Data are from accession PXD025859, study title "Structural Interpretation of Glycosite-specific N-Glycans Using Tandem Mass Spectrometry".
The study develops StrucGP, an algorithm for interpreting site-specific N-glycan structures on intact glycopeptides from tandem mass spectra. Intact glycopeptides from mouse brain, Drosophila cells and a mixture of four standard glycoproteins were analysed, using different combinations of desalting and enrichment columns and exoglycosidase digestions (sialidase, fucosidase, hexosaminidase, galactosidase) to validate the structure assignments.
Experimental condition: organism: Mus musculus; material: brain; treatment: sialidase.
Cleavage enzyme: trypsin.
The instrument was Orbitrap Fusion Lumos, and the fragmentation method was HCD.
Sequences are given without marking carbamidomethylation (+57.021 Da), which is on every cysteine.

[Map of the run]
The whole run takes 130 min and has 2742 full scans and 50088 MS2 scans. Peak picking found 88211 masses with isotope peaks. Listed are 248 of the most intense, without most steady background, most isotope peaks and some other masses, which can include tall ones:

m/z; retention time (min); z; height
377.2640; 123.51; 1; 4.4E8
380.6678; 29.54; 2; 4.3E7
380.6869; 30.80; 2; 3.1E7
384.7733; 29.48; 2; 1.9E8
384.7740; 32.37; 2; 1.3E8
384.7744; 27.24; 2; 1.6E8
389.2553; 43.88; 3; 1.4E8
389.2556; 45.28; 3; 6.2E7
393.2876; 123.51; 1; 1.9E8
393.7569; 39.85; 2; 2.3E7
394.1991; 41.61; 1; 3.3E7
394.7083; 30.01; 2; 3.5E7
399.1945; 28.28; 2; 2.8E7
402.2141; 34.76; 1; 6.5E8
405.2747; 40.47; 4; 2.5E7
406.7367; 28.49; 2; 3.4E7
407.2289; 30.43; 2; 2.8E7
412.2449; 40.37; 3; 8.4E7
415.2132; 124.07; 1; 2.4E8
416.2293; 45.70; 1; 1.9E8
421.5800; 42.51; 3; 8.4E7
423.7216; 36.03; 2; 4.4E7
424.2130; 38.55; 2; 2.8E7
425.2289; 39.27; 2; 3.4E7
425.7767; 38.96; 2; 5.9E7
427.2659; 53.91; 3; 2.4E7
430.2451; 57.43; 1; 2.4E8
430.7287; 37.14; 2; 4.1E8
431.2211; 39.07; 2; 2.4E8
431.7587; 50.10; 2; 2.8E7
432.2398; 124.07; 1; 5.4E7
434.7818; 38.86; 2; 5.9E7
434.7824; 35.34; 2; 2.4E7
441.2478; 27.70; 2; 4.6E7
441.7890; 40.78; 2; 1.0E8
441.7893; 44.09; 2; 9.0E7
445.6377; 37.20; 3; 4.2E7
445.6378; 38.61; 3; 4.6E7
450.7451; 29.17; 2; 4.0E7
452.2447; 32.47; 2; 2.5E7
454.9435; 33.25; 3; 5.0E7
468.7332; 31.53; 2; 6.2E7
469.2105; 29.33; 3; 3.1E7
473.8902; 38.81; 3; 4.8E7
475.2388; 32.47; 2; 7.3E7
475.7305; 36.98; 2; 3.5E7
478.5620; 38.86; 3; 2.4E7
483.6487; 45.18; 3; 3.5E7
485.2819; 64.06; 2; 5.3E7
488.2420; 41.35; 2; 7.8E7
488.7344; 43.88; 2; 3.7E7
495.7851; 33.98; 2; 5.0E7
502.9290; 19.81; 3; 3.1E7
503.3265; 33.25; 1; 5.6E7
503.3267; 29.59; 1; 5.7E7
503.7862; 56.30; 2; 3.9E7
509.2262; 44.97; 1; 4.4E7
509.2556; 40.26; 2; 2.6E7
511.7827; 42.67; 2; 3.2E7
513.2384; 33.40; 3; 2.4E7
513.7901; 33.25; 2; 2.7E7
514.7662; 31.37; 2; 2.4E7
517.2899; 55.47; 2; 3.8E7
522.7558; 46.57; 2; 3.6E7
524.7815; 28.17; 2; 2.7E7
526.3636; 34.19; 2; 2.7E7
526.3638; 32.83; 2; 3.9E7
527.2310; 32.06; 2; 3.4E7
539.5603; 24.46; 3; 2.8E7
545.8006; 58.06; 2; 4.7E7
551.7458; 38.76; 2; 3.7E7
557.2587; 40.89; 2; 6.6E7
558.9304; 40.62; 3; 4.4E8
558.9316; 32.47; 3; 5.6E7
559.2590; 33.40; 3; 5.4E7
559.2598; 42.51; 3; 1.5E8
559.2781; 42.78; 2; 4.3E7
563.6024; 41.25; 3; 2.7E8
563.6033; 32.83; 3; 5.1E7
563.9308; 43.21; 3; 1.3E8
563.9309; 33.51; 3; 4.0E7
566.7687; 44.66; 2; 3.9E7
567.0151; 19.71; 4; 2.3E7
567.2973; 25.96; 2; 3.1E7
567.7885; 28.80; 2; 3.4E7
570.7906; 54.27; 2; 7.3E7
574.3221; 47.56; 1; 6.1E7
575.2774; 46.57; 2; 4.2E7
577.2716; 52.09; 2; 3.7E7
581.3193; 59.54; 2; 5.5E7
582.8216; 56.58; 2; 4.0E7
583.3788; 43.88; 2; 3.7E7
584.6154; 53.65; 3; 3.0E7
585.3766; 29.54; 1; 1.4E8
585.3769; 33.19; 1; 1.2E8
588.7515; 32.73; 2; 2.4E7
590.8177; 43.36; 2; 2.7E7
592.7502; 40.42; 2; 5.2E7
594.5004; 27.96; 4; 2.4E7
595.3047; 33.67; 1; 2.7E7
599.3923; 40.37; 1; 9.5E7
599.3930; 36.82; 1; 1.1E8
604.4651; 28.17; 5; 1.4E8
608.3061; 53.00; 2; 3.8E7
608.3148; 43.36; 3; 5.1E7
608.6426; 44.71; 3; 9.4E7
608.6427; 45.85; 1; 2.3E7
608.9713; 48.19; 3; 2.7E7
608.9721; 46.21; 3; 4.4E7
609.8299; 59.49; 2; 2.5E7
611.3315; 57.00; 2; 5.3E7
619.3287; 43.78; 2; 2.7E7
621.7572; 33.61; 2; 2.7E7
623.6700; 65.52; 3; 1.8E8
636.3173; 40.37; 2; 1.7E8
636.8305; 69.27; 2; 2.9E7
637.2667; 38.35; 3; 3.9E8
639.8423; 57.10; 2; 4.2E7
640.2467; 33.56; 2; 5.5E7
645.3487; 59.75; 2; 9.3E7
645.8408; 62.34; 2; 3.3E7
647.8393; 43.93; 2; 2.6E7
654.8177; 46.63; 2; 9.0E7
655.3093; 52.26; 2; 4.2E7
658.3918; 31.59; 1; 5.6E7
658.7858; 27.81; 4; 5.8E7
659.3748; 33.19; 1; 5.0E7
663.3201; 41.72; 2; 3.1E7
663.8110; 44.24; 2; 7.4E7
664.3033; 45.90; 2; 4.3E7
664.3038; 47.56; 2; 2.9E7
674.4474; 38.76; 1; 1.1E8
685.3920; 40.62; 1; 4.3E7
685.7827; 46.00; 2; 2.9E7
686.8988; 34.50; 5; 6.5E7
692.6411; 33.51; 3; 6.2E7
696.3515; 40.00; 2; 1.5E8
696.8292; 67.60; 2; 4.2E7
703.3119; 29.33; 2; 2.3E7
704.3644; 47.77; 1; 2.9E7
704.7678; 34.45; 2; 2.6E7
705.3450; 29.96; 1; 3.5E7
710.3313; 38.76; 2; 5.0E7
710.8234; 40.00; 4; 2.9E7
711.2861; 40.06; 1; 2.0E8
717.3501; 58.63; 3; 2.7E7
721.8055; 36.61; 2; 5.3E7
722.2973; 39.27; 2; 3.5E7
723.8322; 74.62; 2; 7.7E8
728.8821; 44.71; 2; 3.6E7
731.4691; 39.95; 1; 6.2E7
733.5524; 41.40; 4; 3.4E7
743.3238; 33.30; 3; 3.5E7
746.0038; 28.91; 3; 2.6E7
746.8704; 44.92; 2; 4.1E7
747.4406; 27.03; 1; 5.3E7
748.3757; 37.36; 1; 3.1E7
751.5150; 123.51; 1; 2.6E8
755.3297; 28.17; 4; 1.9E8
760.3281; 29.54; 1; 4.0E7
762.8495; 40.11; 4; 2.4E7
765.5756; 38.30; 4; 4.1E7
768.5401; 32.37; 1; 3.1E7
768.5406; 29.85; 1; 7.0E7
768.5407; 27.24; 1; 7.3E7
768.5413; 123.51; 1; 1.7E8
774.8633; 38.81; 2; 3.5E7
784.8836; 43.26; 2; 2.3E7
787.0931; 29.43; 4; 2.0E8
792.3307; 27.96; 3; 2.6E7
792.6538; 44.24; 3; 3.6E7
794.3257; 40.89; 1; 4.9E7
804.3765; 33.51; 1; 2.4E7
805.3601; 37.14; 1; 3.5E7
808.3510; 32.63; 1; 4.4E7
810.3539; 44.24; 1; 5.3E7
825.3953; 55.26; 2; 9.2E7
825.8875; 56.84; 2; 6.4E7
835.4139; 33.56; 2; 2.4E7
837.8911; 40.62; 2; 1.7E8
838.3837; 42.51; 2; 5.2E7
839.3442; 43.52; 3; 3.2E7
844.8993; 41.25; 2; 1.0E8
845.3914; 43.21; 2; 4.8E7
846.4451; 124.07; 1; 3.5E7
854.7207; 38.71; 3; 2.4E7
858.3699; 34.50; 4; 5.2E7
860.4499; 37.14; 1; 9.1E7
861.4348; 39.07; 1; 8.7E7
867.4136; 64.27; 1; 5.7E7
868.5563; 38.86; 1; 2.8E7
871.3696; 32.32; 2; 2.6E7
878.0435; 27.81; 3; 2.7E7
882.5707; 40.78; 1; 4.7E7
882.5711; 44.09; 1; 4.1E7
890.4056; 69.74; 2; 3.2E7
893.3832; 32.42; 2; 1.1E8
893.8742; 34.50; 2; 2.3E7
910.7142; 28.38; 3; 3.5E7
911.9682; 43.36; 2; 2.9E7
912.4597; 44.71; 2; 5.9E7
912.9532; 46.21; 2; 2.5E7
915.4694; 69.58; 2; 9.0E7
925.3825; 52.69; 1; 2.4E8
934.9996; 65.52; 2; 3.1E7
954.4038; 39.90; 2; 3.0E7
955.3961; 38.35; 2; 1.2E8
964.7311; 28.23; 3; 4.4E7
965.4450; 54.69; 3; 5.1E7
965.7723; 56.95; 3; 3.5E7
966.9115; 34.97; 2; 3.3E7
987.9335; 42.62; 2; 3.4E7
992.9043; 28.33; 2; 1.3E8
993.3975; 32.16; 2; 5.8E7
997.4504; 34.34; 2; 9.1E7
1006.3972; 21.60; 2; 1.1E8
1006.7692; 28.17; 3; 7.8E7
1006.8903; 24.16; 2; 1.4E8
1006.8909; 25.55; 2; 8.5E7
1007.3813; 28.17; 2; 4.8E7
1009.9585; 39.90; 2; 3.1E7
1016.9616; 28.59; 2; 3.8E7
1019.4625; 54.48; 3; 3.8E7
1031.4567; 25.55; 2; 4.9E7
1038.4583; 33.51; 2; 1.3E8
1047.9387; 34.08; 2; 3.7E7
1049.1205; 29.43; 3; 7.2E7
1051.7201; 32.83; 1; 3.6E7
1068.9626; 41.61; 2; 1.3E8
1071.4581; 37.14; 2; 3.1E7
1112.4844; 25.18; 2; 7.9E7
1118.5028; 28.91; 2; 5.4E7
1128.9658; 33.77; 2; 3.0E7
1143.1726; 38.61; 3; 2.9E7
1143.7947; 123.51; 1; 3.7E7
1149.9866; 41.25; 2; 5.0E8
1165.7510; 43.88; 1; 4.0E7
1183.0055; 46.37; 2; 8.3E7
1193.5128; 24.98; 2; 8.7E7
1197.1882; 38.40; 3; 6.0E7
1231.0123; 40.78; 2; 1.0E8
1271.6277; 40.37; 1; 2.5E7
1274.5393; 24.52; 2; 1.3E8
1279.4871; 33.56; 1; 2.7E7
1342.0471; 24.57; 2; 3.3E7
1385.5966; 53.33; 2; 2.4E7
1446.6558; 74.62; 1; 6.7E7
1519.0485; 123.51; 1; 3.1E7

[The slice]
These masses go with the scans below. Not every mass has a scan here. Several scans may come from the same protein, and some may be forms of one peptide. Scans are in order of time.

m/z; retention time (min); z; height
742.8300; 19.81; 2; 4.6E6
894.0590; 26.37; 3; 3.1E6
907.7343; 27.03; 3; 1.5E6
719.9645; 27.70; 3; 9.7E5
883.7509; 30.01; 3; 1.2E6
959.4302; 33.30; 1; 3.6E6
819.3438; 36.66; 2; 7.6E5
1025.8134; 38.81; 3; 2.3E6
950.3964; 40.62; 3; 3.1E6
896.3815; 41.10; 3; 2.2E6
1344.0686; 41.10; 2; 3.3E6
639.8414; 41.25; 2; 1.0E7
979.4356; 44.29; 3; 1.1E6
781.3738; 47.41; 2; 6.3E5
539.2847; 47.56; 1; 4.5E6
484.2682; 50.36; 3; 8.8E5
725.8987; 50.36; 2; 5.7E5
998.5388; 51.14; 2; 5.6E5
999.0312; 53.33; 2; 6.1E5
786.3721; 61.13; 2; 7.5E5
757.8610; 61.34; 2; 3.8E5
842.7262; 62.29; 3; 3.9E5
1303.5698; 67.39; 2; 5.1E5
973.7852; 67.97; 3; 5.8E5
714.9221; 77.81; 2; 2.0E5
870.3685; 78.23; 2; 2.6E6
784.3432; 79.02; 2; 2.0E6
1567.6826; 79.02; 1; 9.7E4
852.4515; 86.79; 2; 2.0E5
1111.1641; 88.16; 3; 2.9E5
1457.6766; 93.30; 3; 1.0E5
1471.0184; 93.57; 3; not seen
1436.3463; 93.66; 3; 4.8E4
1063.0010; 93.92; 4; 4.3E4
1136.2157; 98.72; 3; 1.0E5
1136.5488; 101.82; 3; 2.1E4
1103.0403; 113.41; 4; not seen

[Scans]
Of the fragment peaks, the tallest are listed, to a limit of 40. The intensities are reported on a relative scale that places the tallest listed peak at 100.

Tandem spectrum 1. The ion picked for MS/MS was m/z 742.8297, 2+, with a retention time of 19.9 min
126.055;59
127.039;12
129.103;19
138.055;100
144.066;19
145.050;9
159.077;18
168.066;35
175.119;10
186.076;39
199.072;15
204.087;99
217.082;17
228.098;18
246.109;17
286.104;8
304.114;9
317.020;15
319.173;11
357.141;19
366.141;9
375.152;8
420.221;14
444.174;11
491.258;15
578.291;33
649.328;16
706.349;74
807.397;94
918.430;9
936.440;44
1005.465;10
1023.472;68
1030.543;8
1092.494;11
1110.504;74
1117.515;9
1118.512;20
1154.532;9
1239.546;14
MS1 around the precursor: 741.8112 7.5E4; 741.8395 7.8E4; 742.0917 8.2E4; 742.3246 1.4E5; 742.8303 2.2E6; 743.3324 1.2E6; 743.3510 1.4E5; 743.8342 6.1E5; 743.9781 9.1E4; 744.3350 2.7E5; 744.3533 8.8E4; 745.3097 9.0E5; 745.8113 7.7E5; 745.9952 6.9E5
Interpretation: TGSESSQ[+0.9840]TGASATSGR
Match confidence: 99%
Competing matches: none close
From: Eukaryotic translation initiation factor 4B (Eif4b, Q8BGD9)
Peak labels:
y9: 807.397
y12: 1110.504
y8: 706.349
y11: 1023.472
y10: 936.440
y6: 578.291
b4-H2O: 357.141
b2: 159.077
b3-H2O: 228.098
b3: 246.109
int. SE: 217.082
y7: 649.328
int. SE-H2O: 199.072
y5: 491.258
y13: 1239.546
y4: 420.221
b5-H2O: 444.174
y3: 319.173
y12-H2O: 1092.494
y1: 175.119
y11-H2O: 1005.465
int. SES: 304.114
y10-H2O: 918.430
int. SES-H2O: 286.104
b4: 375.152

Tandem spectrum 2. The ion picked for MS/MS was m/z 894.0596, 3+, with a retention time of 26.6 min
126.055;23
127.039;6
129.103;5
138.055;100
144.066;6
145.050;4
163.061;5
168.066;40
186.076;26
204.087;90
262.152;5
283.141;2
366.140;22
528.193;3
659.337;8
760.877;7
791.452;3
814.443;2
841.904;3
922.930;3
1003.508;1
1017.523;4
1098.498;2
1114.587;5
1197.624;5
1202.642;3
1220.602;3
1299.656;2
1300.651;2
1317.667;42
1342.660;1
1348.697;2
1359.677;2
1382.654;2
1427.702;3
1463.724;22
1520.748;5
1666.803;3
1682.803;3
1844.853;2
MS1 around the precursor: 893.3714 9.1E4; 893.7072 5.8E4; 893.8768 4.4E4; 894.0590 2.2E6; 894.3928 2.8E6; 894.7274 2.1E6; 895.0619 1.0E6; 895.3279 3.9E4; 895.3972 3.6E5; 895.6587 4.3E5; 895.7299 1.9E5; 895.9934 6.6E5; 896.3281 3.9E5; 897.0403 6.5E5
Interpretation: DGKPLLNDSR with an N-glycan of about 1566 Da, composition not settled
Match confidence: 90%
Competing matches: none close
From: Hepatic and glial cell adhesion molecule (Hepacam, Q640R3)
Peak labels:
HexNAc fragment oxonium: 138.055
HexNAc oxonium: 204.087
Y1: 1317.667
HexNAc-2H2O oxonium: 168.066
HexNAc-H2O oxonium: 186.076
Y1+Fuc: 1463.724
HexHexNAc oxonium: 366.140
Y1²⁺: 659.337
Y2²⁺: 760.877
HexNAc fragment oxonium: 144.066
y2: 262.152
Y0: 1114.587
Y2: 1520.748
Y3²⁺: 841.904
Y2+Fuc: 1666.803
Y4²⁺: 922.930
Hex2HexNAc oxonium: 528.193
Y3: 1682.803
y7: 814.443
b3-H2O: 283.141
Y4: 1844.853

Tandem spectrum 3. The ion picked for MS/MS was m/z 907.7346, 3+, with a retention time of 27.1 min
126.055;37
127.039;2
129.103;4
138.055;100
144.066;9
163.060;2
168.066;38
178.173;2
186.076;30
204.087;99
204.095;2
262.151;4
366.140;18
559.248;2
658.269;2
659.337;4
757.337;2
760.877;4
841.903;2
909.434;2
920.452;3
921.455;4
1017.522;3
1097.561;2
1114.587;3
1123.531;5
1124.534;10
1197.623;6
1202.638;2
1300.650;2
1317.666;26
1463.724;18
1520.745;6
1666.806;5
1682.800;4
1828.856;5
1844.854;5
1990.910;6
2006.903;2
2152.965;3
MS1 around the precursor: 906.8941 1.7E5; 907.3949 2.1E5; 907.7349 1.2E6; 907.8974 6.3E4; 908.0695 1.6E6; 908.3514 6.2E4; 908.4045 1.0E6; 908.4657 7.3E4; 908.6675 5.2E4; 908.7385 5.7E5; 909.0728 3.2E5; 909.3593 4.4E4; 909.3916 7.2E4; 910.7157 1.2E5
Interpretation: no confident match

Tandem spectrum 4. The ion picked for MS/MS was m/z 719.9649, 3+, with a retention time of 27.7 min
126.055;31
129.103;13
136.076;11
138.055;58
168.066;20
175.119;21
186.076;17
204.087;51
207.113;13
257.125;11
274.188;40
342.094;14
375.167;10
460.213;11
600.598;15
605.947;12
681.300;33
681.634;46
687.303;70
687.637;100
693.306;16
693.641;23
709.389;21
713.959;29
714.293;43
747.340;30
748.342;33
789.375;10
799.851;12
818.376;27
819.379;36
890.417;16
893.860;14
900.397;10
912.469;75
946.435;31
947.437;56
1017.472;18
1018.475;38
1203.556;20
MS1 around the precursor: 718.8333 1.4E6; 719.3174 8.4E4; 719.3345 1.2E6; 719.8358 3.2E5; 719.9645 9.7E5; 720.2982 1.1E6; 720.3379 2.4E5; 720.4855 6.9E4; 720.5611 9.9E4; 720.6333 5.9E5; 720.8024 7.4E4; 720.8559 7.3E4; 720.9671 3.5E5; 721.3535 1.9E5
Interpretation: EDDAES[+79.9663]GGRRSEAEEGEVR
Match confidence: 35%
Competing matches: EDDAESGGRRS[+79.9663]EAEEGEVR, 20%
The doubt is over which residue is modified.
From: Band 4.1-like protein 1 (Epb41l1, Q9Z2H5), if the peptide is right
Peak labels under the best match:
precursor-H3PO4³⁺ isotope: 687.637
precursor-H3PO4³⁺: 687.303
precursor-NH3³⁺: 714.293
y2: 274.188
precursor-H2O³⁺: 713.959
y1: 175.119
b3-H2O: 342.094
b17-H3PO4²⁺: 893.860
y14²⁺: 799.851
y7: 789.375
y8-H2O: 900.397

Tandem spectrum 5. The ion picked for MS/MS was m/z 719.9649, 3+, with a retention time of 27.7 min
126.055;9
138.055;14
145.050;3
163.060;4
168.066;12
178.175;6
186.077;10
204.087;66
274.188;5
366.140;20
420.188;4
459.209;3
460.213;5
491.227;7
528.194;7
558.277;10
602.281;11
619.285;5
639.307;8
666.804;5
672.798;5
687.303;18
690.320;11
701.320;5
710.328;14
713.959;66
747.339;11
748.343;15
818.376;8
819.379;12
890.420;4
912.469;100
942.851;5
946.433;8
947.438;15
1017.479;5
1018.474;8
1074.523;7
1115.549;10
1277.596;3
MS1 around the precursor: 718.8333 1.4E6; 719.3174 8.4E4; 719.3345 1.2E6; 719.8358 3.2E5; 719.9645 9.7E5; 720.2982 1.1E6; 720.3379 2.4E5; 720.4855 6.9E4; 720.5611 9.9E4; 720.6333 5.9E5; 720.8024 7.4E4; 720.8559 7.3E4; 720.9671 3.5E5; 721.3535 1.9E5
Interpretation: not identified

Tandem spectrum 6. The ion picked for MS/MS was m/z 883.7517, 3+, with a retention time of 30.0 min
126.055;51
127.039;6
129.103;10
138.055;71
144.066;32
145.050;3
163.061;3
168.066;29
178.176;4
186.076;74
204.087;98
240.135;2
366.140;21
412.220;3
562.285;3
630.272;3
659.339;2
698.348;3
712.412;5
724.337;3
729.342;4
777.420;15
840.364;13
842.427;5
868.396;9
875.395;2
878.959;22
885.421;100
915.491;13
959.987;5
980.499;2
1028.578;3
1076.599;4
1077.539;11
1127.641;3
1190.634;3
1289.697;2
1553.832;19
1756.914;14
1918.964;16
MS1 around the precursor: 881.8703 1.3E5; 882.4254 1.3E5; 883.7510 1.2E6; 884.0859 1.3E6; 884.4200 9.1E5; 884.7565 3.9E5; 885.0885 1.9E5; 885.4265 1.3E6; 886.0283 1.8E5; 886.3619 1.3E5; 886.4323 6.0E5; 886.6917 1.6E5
Interpretation: unidentified

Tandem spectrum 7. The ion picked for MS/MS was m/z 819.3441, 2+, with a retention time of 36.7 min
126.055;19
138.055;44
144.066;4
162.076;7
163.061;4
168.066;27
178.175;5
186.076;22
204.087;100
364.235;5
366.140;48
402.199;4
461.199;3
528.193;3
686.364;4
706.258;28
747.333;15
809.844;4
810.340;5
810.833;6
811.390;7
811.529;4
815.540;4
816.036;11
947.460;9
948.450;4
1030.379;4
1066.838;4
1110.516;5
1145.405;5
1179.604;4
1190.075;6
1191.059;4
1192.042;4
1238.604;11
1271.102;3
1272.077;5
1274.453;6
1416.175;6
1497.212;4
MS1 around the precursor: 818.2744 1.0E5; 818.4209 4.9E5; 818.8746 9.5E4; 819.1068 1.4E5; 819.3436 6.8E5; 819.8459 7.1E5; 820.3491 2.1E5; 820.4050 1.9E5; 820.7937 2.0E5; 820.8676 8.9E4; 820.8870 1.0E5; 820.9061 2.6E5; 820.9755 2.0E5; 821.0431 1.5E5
Interpretation: no reliable match

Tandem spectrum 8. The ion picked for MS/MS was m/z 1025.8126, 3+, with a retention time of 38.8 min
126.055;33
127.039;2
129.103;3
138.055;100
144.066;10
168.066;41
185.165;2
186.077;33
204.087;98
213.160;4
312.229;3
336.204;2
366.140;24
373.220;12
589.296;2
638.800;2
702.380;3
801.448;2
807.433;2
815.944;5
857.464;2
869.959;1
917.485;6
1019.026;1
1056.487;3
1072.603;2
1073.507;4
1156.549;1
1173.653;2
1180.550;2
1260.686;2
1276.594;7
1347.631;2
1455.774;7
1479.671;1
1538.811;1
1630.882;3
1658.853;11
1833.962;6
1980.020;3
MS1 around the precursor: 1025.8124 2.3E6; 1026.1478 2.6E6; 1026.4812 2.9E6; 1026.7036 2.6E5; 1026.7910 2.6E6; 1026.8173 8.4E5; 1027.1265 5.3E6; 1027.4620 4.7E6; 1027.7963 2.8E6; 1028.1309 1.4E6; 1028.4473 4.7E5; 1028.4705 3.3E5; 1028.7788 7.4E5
Interpretation: GKAN[+1444.5339]STGTLVITDPTR
Match confidence: 90%
Competing matches: none close
From: Contactin-1 (CNTN1, Q12860, Homo sapiens)
Peak labels:
HexNAc fragment oxonium: 138.055
HexNAc oxonium: 204.087
HexNAc-2H2O oxonium: 168.066
HexNAc-H2O oxonium: 186.077
HexHexNAc oxonium: 366.140
y3: 373.220
HexNAc fragment oxonium: 144.066
Y1: 1833.962
Y1²⁺: 917.485
Y0²⁺: 815.944
int. LV: 213.160
Y0: 1630.882
y6: 702.380
Y1+Fuc: 1980.020
y5: 589.296
y10: 1072.603
y11: 1173.653
int. LV-CO: 185.165
y7: 801.448
y12: 1260.686
Y2²⁺: 1019.026

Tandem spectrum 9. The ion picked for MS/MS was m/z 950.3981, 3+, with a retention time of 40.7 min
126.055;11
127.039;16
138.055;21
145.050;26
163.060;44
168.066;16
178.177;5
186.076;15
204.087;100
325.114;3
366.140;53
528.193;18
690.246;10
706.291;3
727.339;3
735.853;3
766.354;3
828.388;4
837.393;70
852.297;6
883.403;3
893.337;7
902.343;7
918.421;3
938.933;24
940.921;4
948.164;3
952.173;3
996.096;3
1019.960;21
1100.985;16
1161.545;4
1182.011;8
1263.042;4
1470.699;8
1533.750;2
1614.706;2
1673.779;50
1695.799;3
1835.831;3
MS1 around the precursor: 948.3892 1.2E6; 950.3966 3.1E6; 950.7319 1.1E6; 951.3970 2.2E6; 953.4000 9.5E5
Interpretation: no confident match

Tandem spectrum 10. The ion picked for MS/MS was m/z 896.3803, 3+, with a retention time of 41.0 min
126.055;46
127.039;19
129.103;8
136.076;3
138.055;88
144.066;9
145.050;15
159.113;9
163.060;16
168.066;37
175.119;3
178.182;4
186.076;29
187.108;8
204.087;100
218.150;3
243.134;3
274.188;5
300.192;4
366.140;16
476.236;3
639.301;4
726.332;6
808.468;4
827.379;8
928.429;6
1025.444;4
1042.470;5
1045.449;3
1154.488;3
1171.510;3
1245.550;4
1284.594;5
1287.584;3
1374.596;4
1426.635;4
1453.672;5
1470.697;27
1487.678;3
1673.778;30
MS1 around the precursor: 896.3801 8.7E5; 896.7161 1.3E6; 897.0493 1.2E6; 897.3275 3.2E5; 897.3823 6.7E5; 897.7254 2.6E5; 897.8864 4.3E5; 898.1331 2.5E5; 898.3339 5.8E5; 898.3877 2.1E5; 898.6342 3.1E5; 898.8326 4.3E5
Interpretation: SVLENTTSYEEAK carrying about 1216 Da of N-glycan of unsettled composition
Match confidence: 90%
Competing matches: none close
From: Acid ceramidase (Asah1, Q9WV54)
Peak labels:
HexNAc oxonium: 204.087
HexNAc fragment oxonium: 138.055
HexNAc-2H2O oxonium: 168.066
Y1: 1673.778
HexNAc-H2O oxonium: 186.076
Y0: 1470.697
HexHexNAc oxonium: 366.140
a2: 159.113
HexNAc fragment oxonium: 144.066
b2: 187.108
y7: 827.379
y1-H2O: 129.103
y6: 726.332
y8: 928.429
y9: 1042.470
y11: 1284.594
b3: 300.192
y9-NH3: 1025.444
y5: 639.301
int. LE: 243.134
y10: 1171.510
y4: 476.236
y2: 218.150
Y immonium: 136.076
y10-NH3: 1154.488

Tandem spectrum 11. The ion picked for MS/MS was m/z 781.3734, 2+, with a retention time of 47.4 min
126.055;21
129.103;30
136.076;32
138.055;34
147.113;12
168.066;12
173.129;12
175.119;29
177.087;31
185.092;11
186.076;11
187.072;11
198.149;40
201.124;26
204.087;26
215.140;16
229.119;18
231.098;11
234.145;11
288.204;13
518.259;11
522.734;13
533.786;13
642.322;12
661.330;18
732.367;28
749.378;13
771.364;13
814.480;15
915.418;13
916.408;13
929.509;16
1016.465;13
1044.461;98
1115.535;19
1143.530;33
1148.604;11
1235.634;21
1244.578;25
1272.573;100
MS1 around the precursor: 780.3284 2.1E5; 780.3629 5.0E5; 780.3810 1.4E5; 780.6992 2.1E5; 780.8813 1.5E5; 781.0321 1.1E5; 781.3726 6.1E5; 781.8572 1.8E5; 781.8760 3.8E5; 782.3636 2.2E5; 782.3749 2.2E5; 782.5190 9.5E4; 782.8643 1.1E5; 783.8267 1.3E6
Interpretation: IREQDESGQ[+0.9840]VEISA
Match confidence: 98%
Competing matches: none close
From: Hepatic and glial cell adhesion molecule (Hepacam, Q640R3)
Peak labels:
b11: 1272.573
b9: 1044.461
b10: 1143.530
y2: 177.087
a11: 1244.578
a10: 1115.535
b9²⁺: 522.734
b8: 915.418
b6: 771.364
a9: 1016.465
b5: 642.322

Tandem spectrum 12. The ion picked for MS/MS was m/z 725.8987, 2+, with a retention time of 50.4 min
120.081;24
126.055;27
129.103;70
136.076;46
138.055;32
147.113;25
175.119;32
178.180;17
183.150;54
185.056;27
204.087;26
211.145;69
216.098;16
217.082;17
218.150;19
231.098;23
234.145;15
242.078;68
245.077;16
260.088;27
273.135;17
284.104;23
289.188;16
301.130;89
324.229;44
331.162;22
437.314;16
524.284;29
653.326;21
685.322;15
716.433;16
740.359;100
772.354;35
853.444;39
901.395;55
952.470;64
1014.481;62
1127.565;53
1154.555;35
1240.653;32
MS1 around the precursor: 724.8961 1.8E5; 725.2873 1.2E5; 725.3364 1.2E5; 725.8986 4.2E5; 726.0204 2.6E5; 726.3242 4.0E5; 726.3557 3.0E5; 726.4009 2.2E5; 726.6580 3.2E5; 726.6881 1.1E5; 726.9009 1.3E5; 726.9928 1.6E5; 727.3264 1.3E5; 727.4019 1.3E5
Interpretation: PIILLESHCAAAR
Match confidence: 99%
Competing matches: none close
From: Myelin-associated glycoprotein (Mag, P20917)
Peak labels:
b2: 211.145
y9: 1014.481
y8: 901.395
a2: 183.150
y10: 1127.565
b3: 324.229
y7: 772.354
y11: 1240.653
y1: 175.119
b4: 437.314
y6: 685.322

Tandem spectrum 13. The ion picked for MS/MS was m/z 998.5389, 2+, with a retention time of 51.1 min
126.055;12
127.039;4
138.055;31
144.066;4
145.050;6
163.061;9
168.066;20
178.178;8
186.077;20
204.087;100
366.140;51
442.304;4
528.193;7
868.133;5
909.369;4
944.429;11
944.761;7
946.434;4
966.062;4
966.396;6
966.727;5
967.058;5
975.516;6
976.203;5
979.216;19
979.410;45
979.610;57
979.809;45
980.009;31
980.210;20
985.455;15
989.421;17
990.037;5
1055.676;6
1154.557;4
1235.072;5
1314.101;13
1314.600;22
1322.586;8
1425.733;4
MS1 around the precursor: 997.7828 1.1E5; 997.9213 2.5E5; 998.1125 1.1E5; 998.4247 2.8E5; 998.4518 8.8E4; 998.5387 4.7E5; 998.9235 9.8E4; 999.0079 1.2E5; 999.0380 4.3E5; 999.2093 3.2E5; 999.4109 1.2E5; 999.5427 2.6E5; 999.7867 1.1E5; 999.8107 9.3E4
Interpretation: SALLSVQYSSTSSDKPVVK
Match confidence: 45%
Competing matches: NARNVSQAWRHALPFTK, 5%
More than one sequence is compatible with the scan.
From: Hepatic and glial cell adhesion molecule (Hepacam, Q640R3), if the peptide is right
Peak labels under the best match:
precursor-NH3²⁺: 990.037
y13: 1425.733
y4: 442.304

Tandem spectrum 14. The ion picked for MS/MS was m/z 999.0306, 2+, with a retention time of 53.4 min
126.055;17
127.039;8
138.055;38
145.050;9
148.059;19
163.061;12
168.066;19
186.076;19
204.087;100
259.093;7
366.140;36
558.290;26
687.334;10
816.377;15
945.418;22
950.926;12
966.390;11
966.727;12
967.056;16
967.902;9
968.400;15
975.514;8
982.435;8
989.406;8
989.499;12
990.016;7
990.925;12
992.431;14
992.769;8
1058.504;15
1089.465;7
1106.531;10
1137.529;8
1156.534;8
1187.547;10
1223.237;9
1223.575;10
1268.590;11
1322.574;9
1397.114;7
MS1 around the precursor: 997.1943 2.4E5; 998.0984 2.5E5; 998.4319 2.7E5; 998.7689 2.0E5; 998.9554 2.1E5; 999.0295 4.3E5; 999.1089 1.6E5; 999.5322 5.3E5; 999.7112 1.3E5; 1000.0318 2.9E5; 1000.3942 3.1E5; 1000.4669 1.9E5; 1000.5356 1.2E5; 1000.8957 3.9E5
Interpretation: unidentified

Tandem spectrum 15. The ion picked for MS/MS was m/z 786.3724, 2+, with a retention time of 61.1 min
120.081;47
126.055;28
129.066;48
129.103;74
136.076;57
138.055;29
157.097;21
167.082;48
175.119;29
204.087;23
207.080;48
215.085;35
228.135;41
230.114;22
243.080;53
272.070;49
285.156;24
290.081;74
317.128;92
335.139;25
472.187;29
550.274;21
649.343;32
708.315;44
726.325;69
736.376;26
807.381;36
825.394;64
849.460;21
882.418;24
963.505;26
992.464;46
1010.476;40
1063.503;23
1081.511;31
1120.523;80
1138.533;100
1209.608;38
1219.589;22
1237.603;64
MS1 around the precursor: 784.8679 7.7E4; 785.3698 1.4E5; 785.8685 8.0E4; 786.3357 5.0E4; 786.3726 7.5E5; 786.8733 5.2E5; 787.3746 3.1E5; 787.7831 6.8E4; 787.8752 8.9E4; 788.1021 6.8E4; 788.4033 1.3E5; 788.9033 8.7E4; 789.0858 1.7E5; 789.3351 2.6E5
Interpretation: ECISVHVGQAGVQMG
Match confidence: 99%
Competing matches: none close
From: Tubulin alpha-4A chain (Tuba4a, P68368) (or a close relative)
Peak labels:
b11: 1138.533
y3-H2O: 317.128
b11-H2O: 1120.523
b2: 290.081
int. VG-CO: 129.103
b6: 726.325
b7: 825.394
b12: 1237.603
b2-H2O: 272.070
y2: 207.080
int. AG: 129.066
b9-H2O: 992.464
b6-H2O: 708.315
int. VQ: 228.135
b9: 1010.476
a12: 1209.608
b7-H2O: 807.381
b10: 1081.511
b4-H2O: 472.187
y3: 335.139
b8: 882.418
int. VGQ: 285.156
b10-H2O: 1063.503
b12-H2O: 1219.589
int. VG: 157.097

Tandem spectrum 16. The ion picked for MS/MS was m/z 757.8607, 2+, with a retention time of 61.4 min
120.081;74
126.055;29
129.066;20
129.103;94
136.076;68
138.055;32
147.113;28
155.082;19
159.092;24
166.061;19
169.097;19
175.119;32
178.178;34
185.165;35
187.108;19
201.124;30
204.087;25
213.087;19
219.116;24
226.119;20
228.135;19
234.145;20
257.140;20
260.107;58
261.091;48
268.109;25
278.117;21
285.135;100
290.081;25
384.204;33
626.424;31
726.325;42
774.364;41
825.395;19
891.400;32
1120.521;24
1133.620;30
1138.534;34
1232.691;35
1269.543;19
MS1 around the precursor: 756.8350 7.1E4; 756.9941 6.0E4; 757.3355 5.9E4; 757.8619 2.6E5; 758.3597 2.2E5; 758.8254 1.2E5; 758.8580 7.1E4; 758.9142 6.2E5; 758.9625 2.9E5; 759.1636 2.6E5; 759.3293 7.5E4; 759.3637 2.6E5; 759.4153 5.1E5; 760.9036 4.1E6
Compared with scan 15, the neutral mass is about 57.02 Da lighter. The peaks in common include scan 15's b2, b6, b7 and b11. Moved by the same mass: that scan's y3 to 278.117 (y2 here).
Interpretation: ECISVHVGQAGVQM
Match confidence: 85%
Competing matches: none close
From: Tubulin alpha-4A chain (Tuba4a, P68368) (or a close relative)
Peak labels:
y2-H2O: 260.107
y2-NH3: 261.091
b6: 726.325
b11: 1138.534
b2: 290.081
b11-H2O: 1120.521
y2: 278.117
b7: 825.395

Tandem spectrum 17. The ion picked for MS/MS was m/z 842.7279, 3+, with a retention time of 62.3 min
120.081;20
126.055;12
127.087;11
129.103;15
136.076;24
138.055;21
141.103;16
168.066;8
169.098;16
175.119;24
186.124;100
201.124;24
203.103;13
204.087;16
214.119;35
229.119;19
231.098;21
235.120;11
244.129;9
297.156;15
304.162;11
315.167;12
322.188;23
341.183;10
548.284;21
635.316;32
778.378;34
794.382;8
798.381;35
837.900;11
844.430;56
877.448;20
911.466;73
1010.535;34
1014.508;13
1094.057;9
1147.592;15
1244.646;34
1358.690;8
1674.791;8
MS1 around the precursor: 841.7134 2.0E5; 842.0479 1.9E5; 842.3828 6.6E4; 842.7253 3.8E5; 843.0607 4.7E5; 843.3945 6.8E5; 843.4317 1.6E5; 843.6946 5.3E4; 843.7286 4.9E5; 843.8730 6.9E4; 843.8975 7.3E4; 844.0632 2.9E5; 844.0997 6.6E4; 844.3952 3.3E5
Interpretation: NVTESSSFSGGDNPHVLYSPEFR
Match confidence: 99%
Competing matches: none close
From: Myelin-associated glycoprotein (Mag, P20917)
Peak labels:
a2: 186.124
y7: 911.466
y6: 798.381
b2: 214.119
y8: 1010.535
y10: 1244.646
y5: 635.316
Y immonium: 136.076
y1: 175.119
int. VT: 201.124
y2: 322.188
int. TE: 231.098
y4: 548.284
F immonium: 120.081
y9: 1147.592
b3-H2O: 297.156
int. TE-CO: 203.103
b3: 315.167
int. PH: 235.120
y15²⁺: 837.900
y11: 1358.690
y14²⁺: 794.382
y15: 1674.791

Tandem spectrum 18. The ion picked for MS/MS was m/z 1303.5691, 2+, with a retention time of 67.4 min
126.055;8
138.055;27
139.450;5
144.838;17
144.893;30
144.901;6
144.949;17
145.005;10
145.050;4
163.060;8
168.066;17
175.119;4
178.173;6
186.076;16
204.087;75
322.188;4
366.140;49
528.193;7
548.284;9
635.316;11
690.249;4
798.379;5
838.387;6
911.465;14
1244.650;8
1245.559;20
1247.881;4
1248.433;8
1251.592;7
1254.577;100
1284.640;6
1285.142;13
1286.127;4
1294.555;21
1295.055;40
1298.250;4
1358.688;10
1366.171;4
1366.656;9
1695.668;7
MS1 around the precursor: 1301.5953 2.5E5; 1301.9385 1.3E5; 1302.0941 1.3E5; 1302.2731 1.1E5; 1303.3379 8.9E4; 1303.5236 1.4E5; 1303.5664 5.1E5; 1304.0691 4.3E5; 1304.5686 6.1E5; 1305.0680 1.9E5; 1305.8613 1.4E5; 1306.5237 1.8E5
Interpretation: NVTESSS[+79.9663]FSGGDNPHVLYSPEFR
Match confidence: 15%
Competing matches: NVTES[+79.9663]SSFSGGDNPHVLYSPEFR, 15%; NVTESS[+79.9663]SFSGGDNPHVLYSPEFR, 15%; NVT[+79.9663]ESSSFSGGDNPHVLYSPEFR, 15%
The doubt is over which residue is modified.
From: Myelin-associated glycoprotein (Mag, P20917), if the peptide is right
Peak labels under the best match:
precursor-H3PO4²⁺: 1254.577
precursor-NH3²⁺: 1295.055
precursor-H2O²⁺: 1294.555
y7: 911.465
y5: 635.316
y11: 1358.688
y4: 548.284
y10: 1244.650
b12: 1248.433
b16: 1695.668
y6: 798.379
y1: 175.119
y2: 322.188

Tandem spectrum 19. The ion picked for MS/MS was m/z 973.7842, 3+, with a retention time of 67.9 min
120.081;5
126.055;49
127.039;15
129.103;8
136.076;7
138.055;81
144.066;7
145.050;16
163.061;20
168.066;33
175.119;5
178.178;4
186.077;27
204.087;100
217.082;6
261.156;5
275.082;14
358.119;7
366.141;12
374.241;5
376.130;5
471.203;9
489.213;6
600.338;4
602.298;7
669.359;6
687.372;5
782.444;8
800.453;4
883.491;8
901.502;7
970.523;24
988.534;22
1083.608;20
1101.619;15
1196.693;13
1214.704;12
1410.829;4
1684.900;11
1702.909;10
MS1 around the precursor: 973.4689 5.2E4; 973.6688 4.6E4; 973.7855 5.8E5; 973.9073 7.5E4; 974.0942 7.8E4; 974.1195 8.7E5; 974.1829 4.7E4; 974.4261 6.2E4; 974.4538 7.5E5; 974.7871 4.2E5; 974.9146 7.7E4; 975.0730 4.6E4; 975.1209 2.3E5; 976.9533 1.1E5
Interpretation: unknown

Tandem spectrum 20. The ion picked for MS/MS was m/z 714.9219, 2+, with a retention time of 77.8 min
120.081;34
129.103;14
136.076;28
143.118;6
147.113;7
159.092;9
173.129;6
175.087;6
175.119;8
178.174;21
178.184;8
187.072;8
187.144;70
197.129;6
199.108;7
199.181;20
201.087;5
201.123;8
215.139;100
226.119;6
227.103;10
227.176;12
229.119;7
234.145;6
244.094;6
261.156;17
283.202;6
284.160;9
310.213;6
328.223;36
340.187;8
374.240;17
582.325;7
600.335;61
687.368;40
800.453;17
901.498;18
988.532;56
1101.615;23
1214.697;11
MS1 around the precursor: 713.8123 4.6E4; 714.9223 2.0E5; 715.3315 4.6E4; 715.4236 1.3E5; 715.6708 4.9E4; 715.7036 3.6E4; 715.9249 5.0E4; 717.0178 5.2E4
Interpretation: TLLLSTLSPELGGK
Match confidence: 99%
Competing matches: none close
From: Myelin-associated glycoprotein (Mag, P20917)
Peak labels:
b2: 215.139
a2: 187.144
y6: 600.335
y10: 988.532
y7: 687.368
b3: 328.223
y11: 1101.615
int. LL-CO: 199.181
y9: 901.498
y3: 261.156
y4: 374.240
y8: 800.453
y1-H2O: 129.103
int. LL: 227.176
y12: 1214.697
int. PE: 227.103
int. LS: 201.123
int. PEL: 340.187
y1: 147.113
int. PE-CO: 199.108
y6-H2O: 582.325
b3-H2O: 310.213
b2-H2O: 197.129
int. LS-CO: 173.129

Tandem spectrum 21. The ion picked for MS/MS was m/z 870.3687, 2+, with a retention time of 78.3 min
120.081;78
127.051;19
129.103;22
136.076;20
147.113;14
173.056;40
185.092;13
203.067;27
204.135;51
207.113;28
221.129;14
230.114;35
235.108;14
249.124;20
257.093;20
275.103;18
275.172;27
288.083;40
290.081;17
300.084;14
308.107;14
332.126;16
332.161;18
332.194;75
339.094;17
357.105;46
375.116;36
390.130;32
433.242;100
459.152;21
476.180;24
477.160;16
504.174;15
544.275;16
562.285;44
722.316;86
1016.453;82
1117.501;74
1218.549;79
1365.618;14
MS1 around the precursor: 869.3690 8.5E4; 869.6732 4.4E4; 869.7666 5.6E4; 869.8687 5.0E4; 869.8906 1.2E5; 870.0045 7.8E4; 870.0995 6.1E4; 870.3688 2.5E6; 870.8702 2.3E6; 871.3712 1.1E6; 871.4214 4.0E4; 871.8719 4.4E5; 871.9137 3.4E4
Interpretation: GDDSFTTFFCETGAGK
Match confidence: 99%
Competing matches: none close
From: Tubulin alpha-4A chain (Tuba4a, P68368) (or a close relative)
Peak labels:
y5: 433.242
y7: 722.316
y9: 1016.453
y11: 1218.549
F immonium: 120.081
y4: 332.194
y10: 1117.501
y2: 204.135
b4-H2O: 357.105
y6: 562.285
b3: 288.083
b2: 173.056
b4: 375.116
int. TGA: 230.114
int. SF-CO: 207.113
int. DS: 203.067
y3: 275.172
y1-H2O: 129.103
int. FT: 249.124
int. CE: 290.081
y6-H2O: 544.275
b5-H2O: 504.174
y1: 147.113
int. SF: 235.108
y12: 1365.618
int. FC: 308.107
int. FT-CO: 221.129

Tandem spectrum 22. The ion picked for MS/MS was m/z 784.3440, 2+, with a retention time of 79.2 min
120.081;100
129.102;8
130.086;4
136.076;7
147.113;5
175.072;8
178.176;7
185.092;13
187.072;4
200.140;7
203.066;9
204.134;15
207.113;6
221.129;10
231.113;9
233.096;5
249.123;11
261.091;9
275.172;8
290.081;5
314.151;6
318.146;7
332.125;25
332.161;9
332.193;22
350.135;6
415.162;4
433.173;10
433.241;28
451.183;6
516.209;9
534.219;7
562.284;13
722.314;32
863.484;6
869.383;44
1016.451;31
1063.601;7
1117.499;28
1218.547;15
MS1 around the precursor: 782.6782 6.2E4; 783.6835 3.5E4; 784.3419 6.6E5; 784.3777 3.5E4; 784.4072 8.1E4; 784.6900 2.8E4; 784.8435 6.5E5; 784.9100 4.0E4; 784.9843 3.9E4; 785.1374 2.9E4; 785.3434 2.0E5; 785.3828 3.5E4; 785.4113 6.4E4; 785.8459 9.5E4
Compared with scan 21, the neutral mass is about 172.05 Da lighter. Shared peaks include that scan's y3, y4, y5, y6, y7, y9, y10 and y11. Moved by the same mass: scan 21's b4 to 203.066 (b2 here).
Interpretation: DSFTTFFCETGAGK
Match confidence: 99%
Competing matches: none close
From: Tubulin alpha-4A chain (Tuba4a, P68368) (or a close relative)
Peak labels:
F immonium: 120.081
y8: 869.383
y7: 722.314
y9: 1016.451
y5: 433.241
y10: 1117.499
b3-H2O: 332.125
y4: 332.193
y2: 204.134
y11: 1218.547
y6: 562.284
int. FT: 249.123
int. FT-CO: 221.129
b4-H2O: 433.173
b2: 203.066
int. FT-H2O: 231.113
a2: 175.072
y3: 275.172
y1-H2O: 129.102
b5-H2O: 534.219
b3: 350.135
b4: 451.183
int. CE: 290.081
y1: 147.113
y1-NH3: 130.086

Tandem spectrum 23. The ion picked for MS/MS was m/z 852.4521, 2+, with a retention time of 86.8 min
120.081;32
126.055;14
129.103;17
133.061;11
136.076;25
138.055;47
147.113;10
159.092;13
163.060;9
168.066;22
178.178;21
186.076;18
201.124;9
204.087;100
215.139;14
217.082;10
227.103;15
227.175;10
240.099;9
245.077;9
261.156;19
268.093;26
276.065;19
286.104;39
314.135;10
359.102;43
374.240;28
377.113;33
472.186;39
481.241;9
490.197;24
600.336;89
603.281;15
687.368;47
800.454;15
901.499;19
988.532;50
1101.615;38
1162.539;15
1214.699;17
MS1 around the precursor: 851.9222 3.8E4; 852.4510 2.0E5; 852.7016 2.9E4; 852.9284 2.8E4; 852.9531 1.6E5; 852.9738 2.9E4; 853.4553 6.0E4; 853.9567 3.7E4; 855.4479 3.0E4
Against scan 20, the neutral mass is about 275.06 Da heavier. Shared peaks include that scan's y4, y6, y7, y8, y9, y10, y11 and y12. Shifted by that mass: that scan's b2 to 490.197 (b4 here), b3 to 603.281 (b5 here).
Interpretation: N[+0.9840]CTLLLSTLSPELGGK
Match confidence: 99%
Competing matches: none close
From: Myelin-associated glycoprotein (Mag, P20917)
Peak labels:
y6: 600.336
y10: 988.532
y7: 687.368
b3-H2O: 359.102
b4-H2O: 472.186
y11: 1101.615
b3: 377.113
y4: 374.240
b4: 490.197
y3: 261.156
y9: 901.499
b2: 276.065
y12: 1214.699
y1-H2O: 129.103
b5: 603.281
y8: 800.454
int. PE: 227.103
int. TL: 215.139
y1: 147.113
int. LL: 227.175
int. SPE: 314.135
int. LS: 201.124

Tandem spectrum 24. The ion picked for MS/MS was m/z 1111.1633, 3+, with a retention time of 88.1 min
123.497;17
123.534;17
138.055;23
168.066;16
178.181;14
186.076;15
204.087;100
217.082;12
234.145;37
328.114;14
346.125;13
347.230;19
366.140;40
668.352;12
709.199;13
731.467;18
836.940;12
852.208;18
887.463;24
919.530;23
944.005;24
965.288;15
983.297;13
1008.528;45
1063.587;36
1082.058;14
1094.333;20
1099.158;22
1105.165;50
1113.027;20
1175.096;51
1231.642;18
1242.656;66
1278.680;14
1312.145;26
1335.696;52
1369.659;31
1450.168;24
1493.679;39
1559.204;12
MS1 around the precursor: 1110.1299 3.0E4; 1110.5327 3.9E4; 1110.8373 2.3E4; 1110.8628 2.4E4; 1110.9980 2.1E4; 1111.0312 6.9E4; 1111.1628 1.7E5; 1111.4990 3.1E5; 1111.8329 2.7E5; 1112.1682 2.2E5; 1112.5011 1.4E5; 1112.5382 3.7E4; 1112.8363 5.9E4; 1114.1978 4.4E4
Interpretation: DTESSSENTTDNNSASNPGSEKSSLPGSTTSNK with an M+1 precursor
Match confidence: 40%
Competing matches: none close
From: Trinucleotide repeat-containing gene 6B protein (Tnrc6b, Q8BKI2), if the peptide is right
Peak labels:
y13: 1335.696
y9-NH3: 887.463
b3-H2O: 328.114
b3: 346.125
y13²⁺: 668.352
b2: 217.082

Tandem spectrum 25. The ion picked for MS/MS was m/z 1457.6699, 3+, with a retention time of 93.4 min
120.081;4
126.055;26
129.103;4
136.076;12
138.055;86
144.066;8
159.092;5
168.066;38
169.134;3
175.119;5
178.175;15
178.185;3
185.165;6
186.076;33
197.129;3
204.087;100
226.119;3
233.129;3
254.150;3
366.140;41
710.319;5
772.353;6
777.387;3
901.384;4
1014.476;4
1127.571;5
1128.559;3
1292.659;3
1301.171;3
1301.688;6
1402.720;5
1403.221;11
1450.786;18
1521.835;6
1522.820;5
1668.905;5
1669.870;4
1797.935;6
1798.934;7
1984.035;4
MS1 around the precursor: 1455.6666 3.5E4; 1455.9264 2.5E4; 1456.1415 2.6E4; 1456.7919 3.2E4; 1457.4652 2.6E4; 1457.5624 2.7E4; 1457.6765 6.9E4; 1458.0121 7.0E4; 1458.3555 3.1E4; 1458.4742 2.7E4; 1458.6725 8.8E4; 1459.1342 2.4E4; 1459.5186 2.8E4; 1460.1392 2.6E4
Interpretation: ATAFNLSVEFAPIILLESHCAAAR, glycosylated (about 1769 Da of glycan, composition uncertain), taking the precursor as the M+1 isotope peak
Match confidence: 90%
Competing matches: none close
From: Myelin-associated glycoprotein (Mag, P20917)
Peak labels:
HexNAc oxonium: 204.087
HexNAc fragment oxonium: 138.055
HexHexNAc oxonium: 366.140
HexNAc-2H2O oxonium: 168.066
HexNAc-H2O oxonium: 186.076
y13: 1450.786
Y1²⁺ isotope: 1403.221
HexNAc fragment oxonium: 144.066
y16 isotope: 1798.934
y14: 1521.835
y7: 772.353
y16: 1797.935
y15: 1668.905
Y1²⁺: 1402.720
y10: 1127.571
y1: 175.119
y18: 1984.035
F immonium: 120.081
y8: 901.384
y9: 1014.476
b3-H2O: 226.119
Y0²⁺: 1301.171

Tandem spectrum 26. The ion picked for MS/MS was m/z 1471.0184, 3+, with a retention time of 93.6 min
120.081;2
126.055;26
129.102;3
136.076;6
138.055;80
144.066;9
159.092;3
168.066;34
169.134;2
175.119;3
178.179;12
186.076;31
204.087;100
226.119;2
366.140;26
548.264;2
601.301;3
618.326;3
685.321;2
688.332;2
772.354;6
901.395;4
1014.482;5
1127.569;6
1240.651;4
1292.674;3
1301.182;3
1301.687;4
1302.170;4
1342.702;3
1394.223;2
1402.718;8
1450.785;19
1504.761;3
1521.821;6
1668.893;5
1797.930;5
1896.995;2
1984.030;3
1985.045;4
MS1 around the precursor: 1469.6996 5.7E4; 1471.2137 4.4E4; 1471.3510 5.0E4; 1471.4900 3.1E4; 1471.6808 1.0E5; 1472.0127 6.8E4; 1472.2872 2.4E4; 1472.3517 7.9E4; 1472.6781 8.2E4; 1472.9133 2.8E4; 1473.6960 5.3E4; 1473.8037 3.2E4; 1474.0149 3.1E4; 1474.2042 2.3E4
Interpretation: ATAFNLSVEFAPIILLESHCAAAR carrying about 1810 Da of N-glycan of unsettled composition
Match confidence: 90%
Competing matches: none close
From: Myelin-associated glycoprotein (Mag, P20917)
Peak labels:
HexNAc oxonium: 204.087
HexNAc fragment oxonium: 138.055
HexNAc-2H2O oxonium: 168.066
HexNAc-H2O oxonium: 186.076
HexHexNAc oxonium: 366.140
y13: 1450.785
HexNAc fragment oxonium: 144.066
Y1²⁺: 1402.718
y14: 1521.821
y7: 772.354
y10: 1127.569
y16: 1797.930
y15: 1668.893
y9: 1014.482
Y0²⁺ isotope: 1301.687
y18 isotope: 1985.045
y11: 1240.651
y8: 901.395
y18: 1984.030
y1: 175.119
b6-NH3: 601.301
Y0²⁺: 1301.182
b6: 618.326
F immonium: 120.081
b3-H2O: 226.119
y5: 548.264
y6: 685.321
y17: 1896.995
b7-NH3: 688.332

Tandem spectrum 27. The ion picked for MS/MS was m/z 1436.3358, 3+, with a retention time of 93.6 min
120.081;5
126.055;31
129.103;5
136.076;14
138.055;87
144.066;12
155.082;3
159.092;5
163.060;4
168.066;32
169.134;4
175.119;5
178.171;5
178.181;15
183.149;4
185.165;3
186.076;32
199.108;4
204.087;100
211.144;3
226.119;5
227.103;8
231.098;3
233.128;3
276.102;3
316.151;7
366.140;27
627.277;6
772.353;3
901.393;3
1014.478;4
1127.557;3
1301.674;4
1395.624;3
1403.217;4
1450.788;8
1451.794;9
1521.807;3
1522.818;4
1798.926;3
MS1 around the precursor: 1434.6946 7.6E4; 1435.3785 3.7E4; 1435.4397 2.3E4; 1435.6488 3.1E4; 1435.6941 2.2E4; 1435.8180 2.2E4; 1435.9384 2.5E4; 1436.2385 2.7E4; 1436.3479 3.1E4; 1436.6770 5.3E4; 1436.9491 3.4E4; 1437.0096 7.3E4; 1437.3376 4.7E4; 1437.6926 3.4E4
Interpretation: no peptide assigned

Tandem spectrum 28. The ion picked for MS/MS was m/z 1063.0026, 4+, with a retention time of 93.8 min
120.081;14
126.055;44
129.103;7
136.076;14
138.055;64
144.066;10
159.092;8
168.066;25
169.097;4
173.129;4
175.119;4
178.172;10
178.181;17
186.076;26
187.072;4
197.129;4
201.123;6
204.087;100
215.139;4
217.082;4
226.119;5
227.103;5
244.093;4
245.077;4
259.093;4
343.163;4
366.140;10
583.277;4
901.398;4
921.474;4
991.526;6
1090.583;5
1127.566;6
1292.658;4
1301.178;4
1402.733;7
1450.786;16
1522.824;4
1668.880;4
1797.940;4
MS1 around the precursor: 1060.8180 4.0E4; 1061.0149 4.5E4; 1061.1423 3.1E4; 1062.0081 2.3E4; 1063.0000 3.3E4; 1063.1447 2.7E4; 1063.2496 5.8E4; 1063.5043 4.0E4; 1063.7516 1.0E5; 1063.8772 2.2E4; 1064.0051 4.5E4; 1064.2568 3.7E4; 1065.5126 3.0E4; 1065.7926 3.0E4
Interpretation: ATAFNLSVEFAPIILLESHCAAAR with an N-glycan of about 1648 Da, composition not settled
Match confidence: 90%
Competing matches: none close
From: Myelin-associated glycoprotein (Mag, P20917)
Peak labels:
HexNAc oxonium: 204.087
HexNAc fragment oxonium: 138.055
HexNAc-H2O oxonium: 186.076
HexNAc-2H2O oxonium: 168.066
y13: 1450.786
F immonium: 120.081
HexHexNAc oxonium: 366.140
HexNAc fragment oxonium: 144.066
Y1²⁺: 1402.733
int. LS: 201.123
y10: 1127.566
b3-H2O: 226.119
y15: 1668.880
y16: 1797.940
int. LS-CO: 173.129
y1: 175.119
y8: 901.398
int. ES: 217.082
Y0²⁺: 1301.178
int. AP: 169.097
y6²⁺: 343.163

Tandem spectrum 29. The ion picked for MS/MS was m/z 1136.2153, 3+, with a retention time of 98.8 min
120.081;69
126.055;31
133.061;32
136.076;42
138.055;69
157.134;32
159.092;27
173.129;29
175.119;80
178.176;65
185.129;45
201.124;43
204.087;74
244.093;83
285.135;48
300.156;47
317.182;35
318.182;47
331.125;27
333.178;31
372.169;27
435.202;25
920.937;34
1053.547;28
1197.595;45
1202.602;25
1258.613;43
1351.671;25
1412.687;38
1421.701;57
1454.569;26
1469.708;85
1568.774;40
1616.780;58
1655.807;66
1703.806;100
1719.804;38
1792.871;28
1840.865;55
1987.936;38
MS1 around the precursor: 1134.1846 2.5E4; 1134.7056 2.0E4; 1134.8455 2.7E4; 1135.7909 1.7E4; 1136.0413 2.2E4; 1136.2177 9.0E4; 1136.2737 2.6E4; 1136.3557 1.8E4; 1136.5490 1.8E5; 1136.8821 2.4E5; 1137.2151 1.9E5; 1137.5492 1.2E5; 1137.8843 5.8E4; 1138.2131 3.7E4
Interpretation: LSDQCTGLQGFLVFHSFGGGTGSGFTSLLMER
Match confidence: 90%
Competing matches: none close
From: Tubulin alpha-4A chain (Tuba4a, P68368)
Peak labels:
precursor²⁺: 1703.806
y15: 1469.708
int. DQ: 244.093
y1: 175.119
F immonium: 120.081
y16: 1616.780
y18: 1840.865
int. FH: 285.135
int. GFL: 318.182
y11: 1197.595
b2: 201.124
y14: 1412.687
y19: 1987.936
y18²⁺: 920.937
a2: 173.129
y9: 1053.547
int. FHS: 372.169
int. SDQ: 331.125
y23²⁺: 1202.602
y26²⁺: 1351.671
y3: 435.202

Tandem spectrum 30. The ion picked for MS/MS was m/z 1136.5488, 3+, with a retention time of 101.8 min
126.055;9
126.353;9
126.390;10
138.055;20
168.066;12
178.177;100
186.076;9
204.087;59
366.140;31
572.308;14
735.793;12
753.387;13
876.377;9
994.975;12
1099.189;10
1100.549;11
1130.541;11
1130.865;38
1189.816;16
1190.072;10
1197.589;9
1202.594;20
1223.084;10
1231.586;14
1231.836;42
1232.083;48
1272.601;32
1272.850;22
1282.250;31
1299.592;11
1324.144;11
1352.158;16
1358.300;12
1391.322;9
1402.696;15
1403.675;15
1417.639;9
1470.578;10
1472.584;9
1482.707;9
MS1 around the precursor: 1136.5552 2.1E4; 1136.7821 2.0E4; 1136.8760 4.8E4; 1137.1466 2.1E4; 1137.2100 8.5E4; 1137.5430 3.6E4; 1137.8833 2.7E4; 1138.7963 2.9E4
Interpretation: LSDQCTGLQ[+0.9840]GFLVFHSFGGGTGSGFTSLLMER
Match confidence: 40%
Competing matches: none close
From: Tubulin alpha-4A chain (Tuba4a, P68368), if the peptide is right
Peak labels:
precursor-NH3³⁺: 1130.865
y23²⁺: 1202.594
y26²⁺: 1352.158
y27²⁺: 1402.696
precursor-H2O³⁺: 1130.541
y21²⁺: 1100.549
y11: 1197.589
y28²⁺: 1482.707

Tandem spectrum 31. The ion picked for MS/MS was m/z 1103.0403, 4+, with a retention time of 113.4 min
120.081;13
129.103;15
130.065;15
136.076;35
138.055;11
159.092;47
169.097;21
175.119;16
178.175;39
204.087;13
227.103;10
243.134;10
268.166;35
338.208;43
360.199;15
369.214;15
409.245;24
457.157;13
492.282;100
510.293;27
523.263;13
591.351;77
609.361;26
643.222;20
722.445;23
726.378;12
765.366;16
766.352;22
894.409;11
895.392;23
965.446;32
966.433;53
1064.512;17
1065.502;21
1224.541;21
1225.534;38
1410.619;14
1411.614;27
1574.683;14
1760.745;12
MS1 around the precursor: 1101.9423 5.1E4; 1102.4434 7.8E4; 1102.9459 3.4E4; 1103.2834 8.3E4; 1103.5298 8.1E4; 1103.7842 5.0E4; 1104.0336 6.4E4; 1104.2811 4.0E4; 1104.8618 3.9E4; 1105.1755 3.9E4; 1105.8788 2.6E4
Interpretation: [-17.0265]-QILATVIYESQLQLELPAVTPEDDGEYWCVAENQYGQR
Match confidence: 90%
Competing matches: none close
From: Myelin-associated glycoprotein (Mag, P20917)
Peak labels:
b5-H2O: 492.282
b6-H2O: 591.351
W immonium: 159.092
b3: 338.208
int. PAV: 268.166
Y immonium: 136.076
y8: 965.446
b5: 510.293
b6: 609.361
b4: 409.245
b7: 722.445
y10: 1224.541
int. PA: 169.097
int. PEDDGE: 643.222
y9: 1064.512
y1: 175.119
y6: 765.366
y3: 360.199
int. PAVT: 369.214
y11: 1410.619
int. PEDD: 457.157
y4: 523.263
y7: 894.409
int. LE: 243.134
int. PE: 227.103

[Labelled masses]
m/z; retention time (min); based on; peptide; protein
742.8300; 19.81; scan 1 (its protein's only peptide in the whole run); TGSESSQ[+0.9840]TGASATSGR; Eif4b (rests on one peptide)
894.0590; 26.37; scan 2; DGKPLLNDSR plus an N-glycan near 1566 Da; its composition is open; Hepacam
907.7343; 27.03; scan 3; unlabelled; -
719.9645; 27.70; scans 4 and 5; EDDAES[+79.9663]GGRRSEAEEGEVR (only a guess); Epb41l1, if the peptide is right
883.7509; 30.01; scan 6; unlabelled; -
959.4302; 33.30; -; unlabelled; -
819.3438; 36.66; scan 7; unlabelled; -
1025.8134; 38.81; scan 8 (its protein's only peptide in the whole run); GKAN[+1444.5339]STGTLVITDPTR; CNTN1 (rests on one peptide)
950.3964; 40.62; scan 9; unlabelled; -
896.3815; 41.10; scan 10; SVLENTTSYEEAK with an N-glycan of about 1216 Da, composition not settled; Asah1
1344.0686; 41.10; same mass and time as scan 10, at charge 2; SVLENTTSYEEAK carrying about 1216 Da of N-glycan of unsettled composition; Asah1
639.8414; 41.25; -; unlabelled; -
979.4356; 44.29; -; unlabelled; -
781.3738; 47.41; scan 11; IREQDESGQ[+0.9840]VEISA; Hepacam
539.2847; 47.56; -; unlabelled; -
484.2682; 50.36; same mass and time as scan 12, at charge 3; PIILLESHCAAAR; Mag
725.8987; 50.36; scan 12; PIILLESHCAAAR; Mag
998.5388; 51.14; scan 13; SALLSVQYSSTSSDKPVVK (only a guess); Hepacam, if the peptide is right
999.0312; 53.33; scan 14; unlabelled; -
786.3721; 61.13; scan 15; ECISVHVGQAGVQMG; Tuba4a (or a close relative)
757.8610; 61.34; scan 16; ECISVHVGQAGVQM; Tuba4a (or a close relative)
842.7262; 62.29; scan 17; NVTESSSFSGGDNPHVLYSPEFR; Mag
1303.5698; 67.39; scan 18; NVTESSS[+79.9663]FSGGDNPHVLYSPEFR (only a guess); Mag, if the peptide is right
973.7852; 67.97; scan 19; unlabelled; -
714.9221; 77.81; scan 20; TLLLSTLSPELGGK; Mag
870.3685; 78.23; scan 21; GDDSFTTFFCETGAGK; Tuba4a (or a close relative)
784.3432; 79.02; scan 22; DSFTTFFCETGAGK; Tuba4a (or a close relative)
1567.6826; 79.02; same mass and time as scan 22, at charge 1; DSFTTFFCETGAGK; Tuba4a (or a close relative)
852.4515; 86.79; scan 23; N[+0.9840]CTLLLSTLSPELGGK; Mag
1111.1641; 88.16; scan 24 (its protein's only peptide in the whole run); DTESSSENTTDNNSASNPGSEKSSLPGSTTSNK with an M+1 precursor (only a guess); Tnrc6b, if the peptide is right (rests on one peptide)
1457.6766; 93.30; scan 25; ATAFNLSVEFAPIILLESHCAAAR carrying about 1769 Da of N-glycan of unsettled composition, taking the precursor as the M+1 isotope peak; Mag
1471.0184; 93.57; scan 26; ATAFNLSVEFAPIILLESHCAAAR with an N-glycan of about 1810 Da, composition not settled; Mag
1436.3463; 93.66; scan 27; unlabelled; -
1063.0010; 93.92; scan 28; ATAFNLSVEFAPIILLESHCAAAR plus an N-glycan near 1648 Da; its composition is open; Mag
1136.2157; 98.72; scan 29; LSDQCTGLQGFLVFHSFGGGTGSGFTSLLMER; Tuba4a
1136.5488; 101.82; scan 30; LSDQCTGLQ[+0.9840]GFLVFHSFGGGTGSGFTSLLMER (only a guess); Tuba4a, if the peptide is right
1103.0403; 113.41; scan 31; [-17.0265]-QILATVIYESQLQLELPAVTPEDDGEYWCVAENQYGQR; Mag

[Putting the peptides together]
- Scans 2 and 11: 2 peptides of Hepatic and glial cell adhesion molecule (Hepacam, Q640R3). These scans cover residues 183-192 and 405-418 of its 418 residues. Scan 13 may belong here too.
- Scans 12, 17, 20, 23, 25, 26, 28 and 31: 6 peptides of Myelin-associated glycoprotein (Mag, P20917). These scans cover residues 99-114, 364-425 and 541-563 of its 627 residues. Scan 18 may belong here too.
- Scans 15, 16, 21, 22 and 29: 5 peptides of Tubulin alpha-4A chain (Tuba4a, P68368). These scans cover residues 3-17, 45-60 and 125-156 of its 448 residues. 4 of the peptides could also come from a close relative. Scan 30 may belong here too.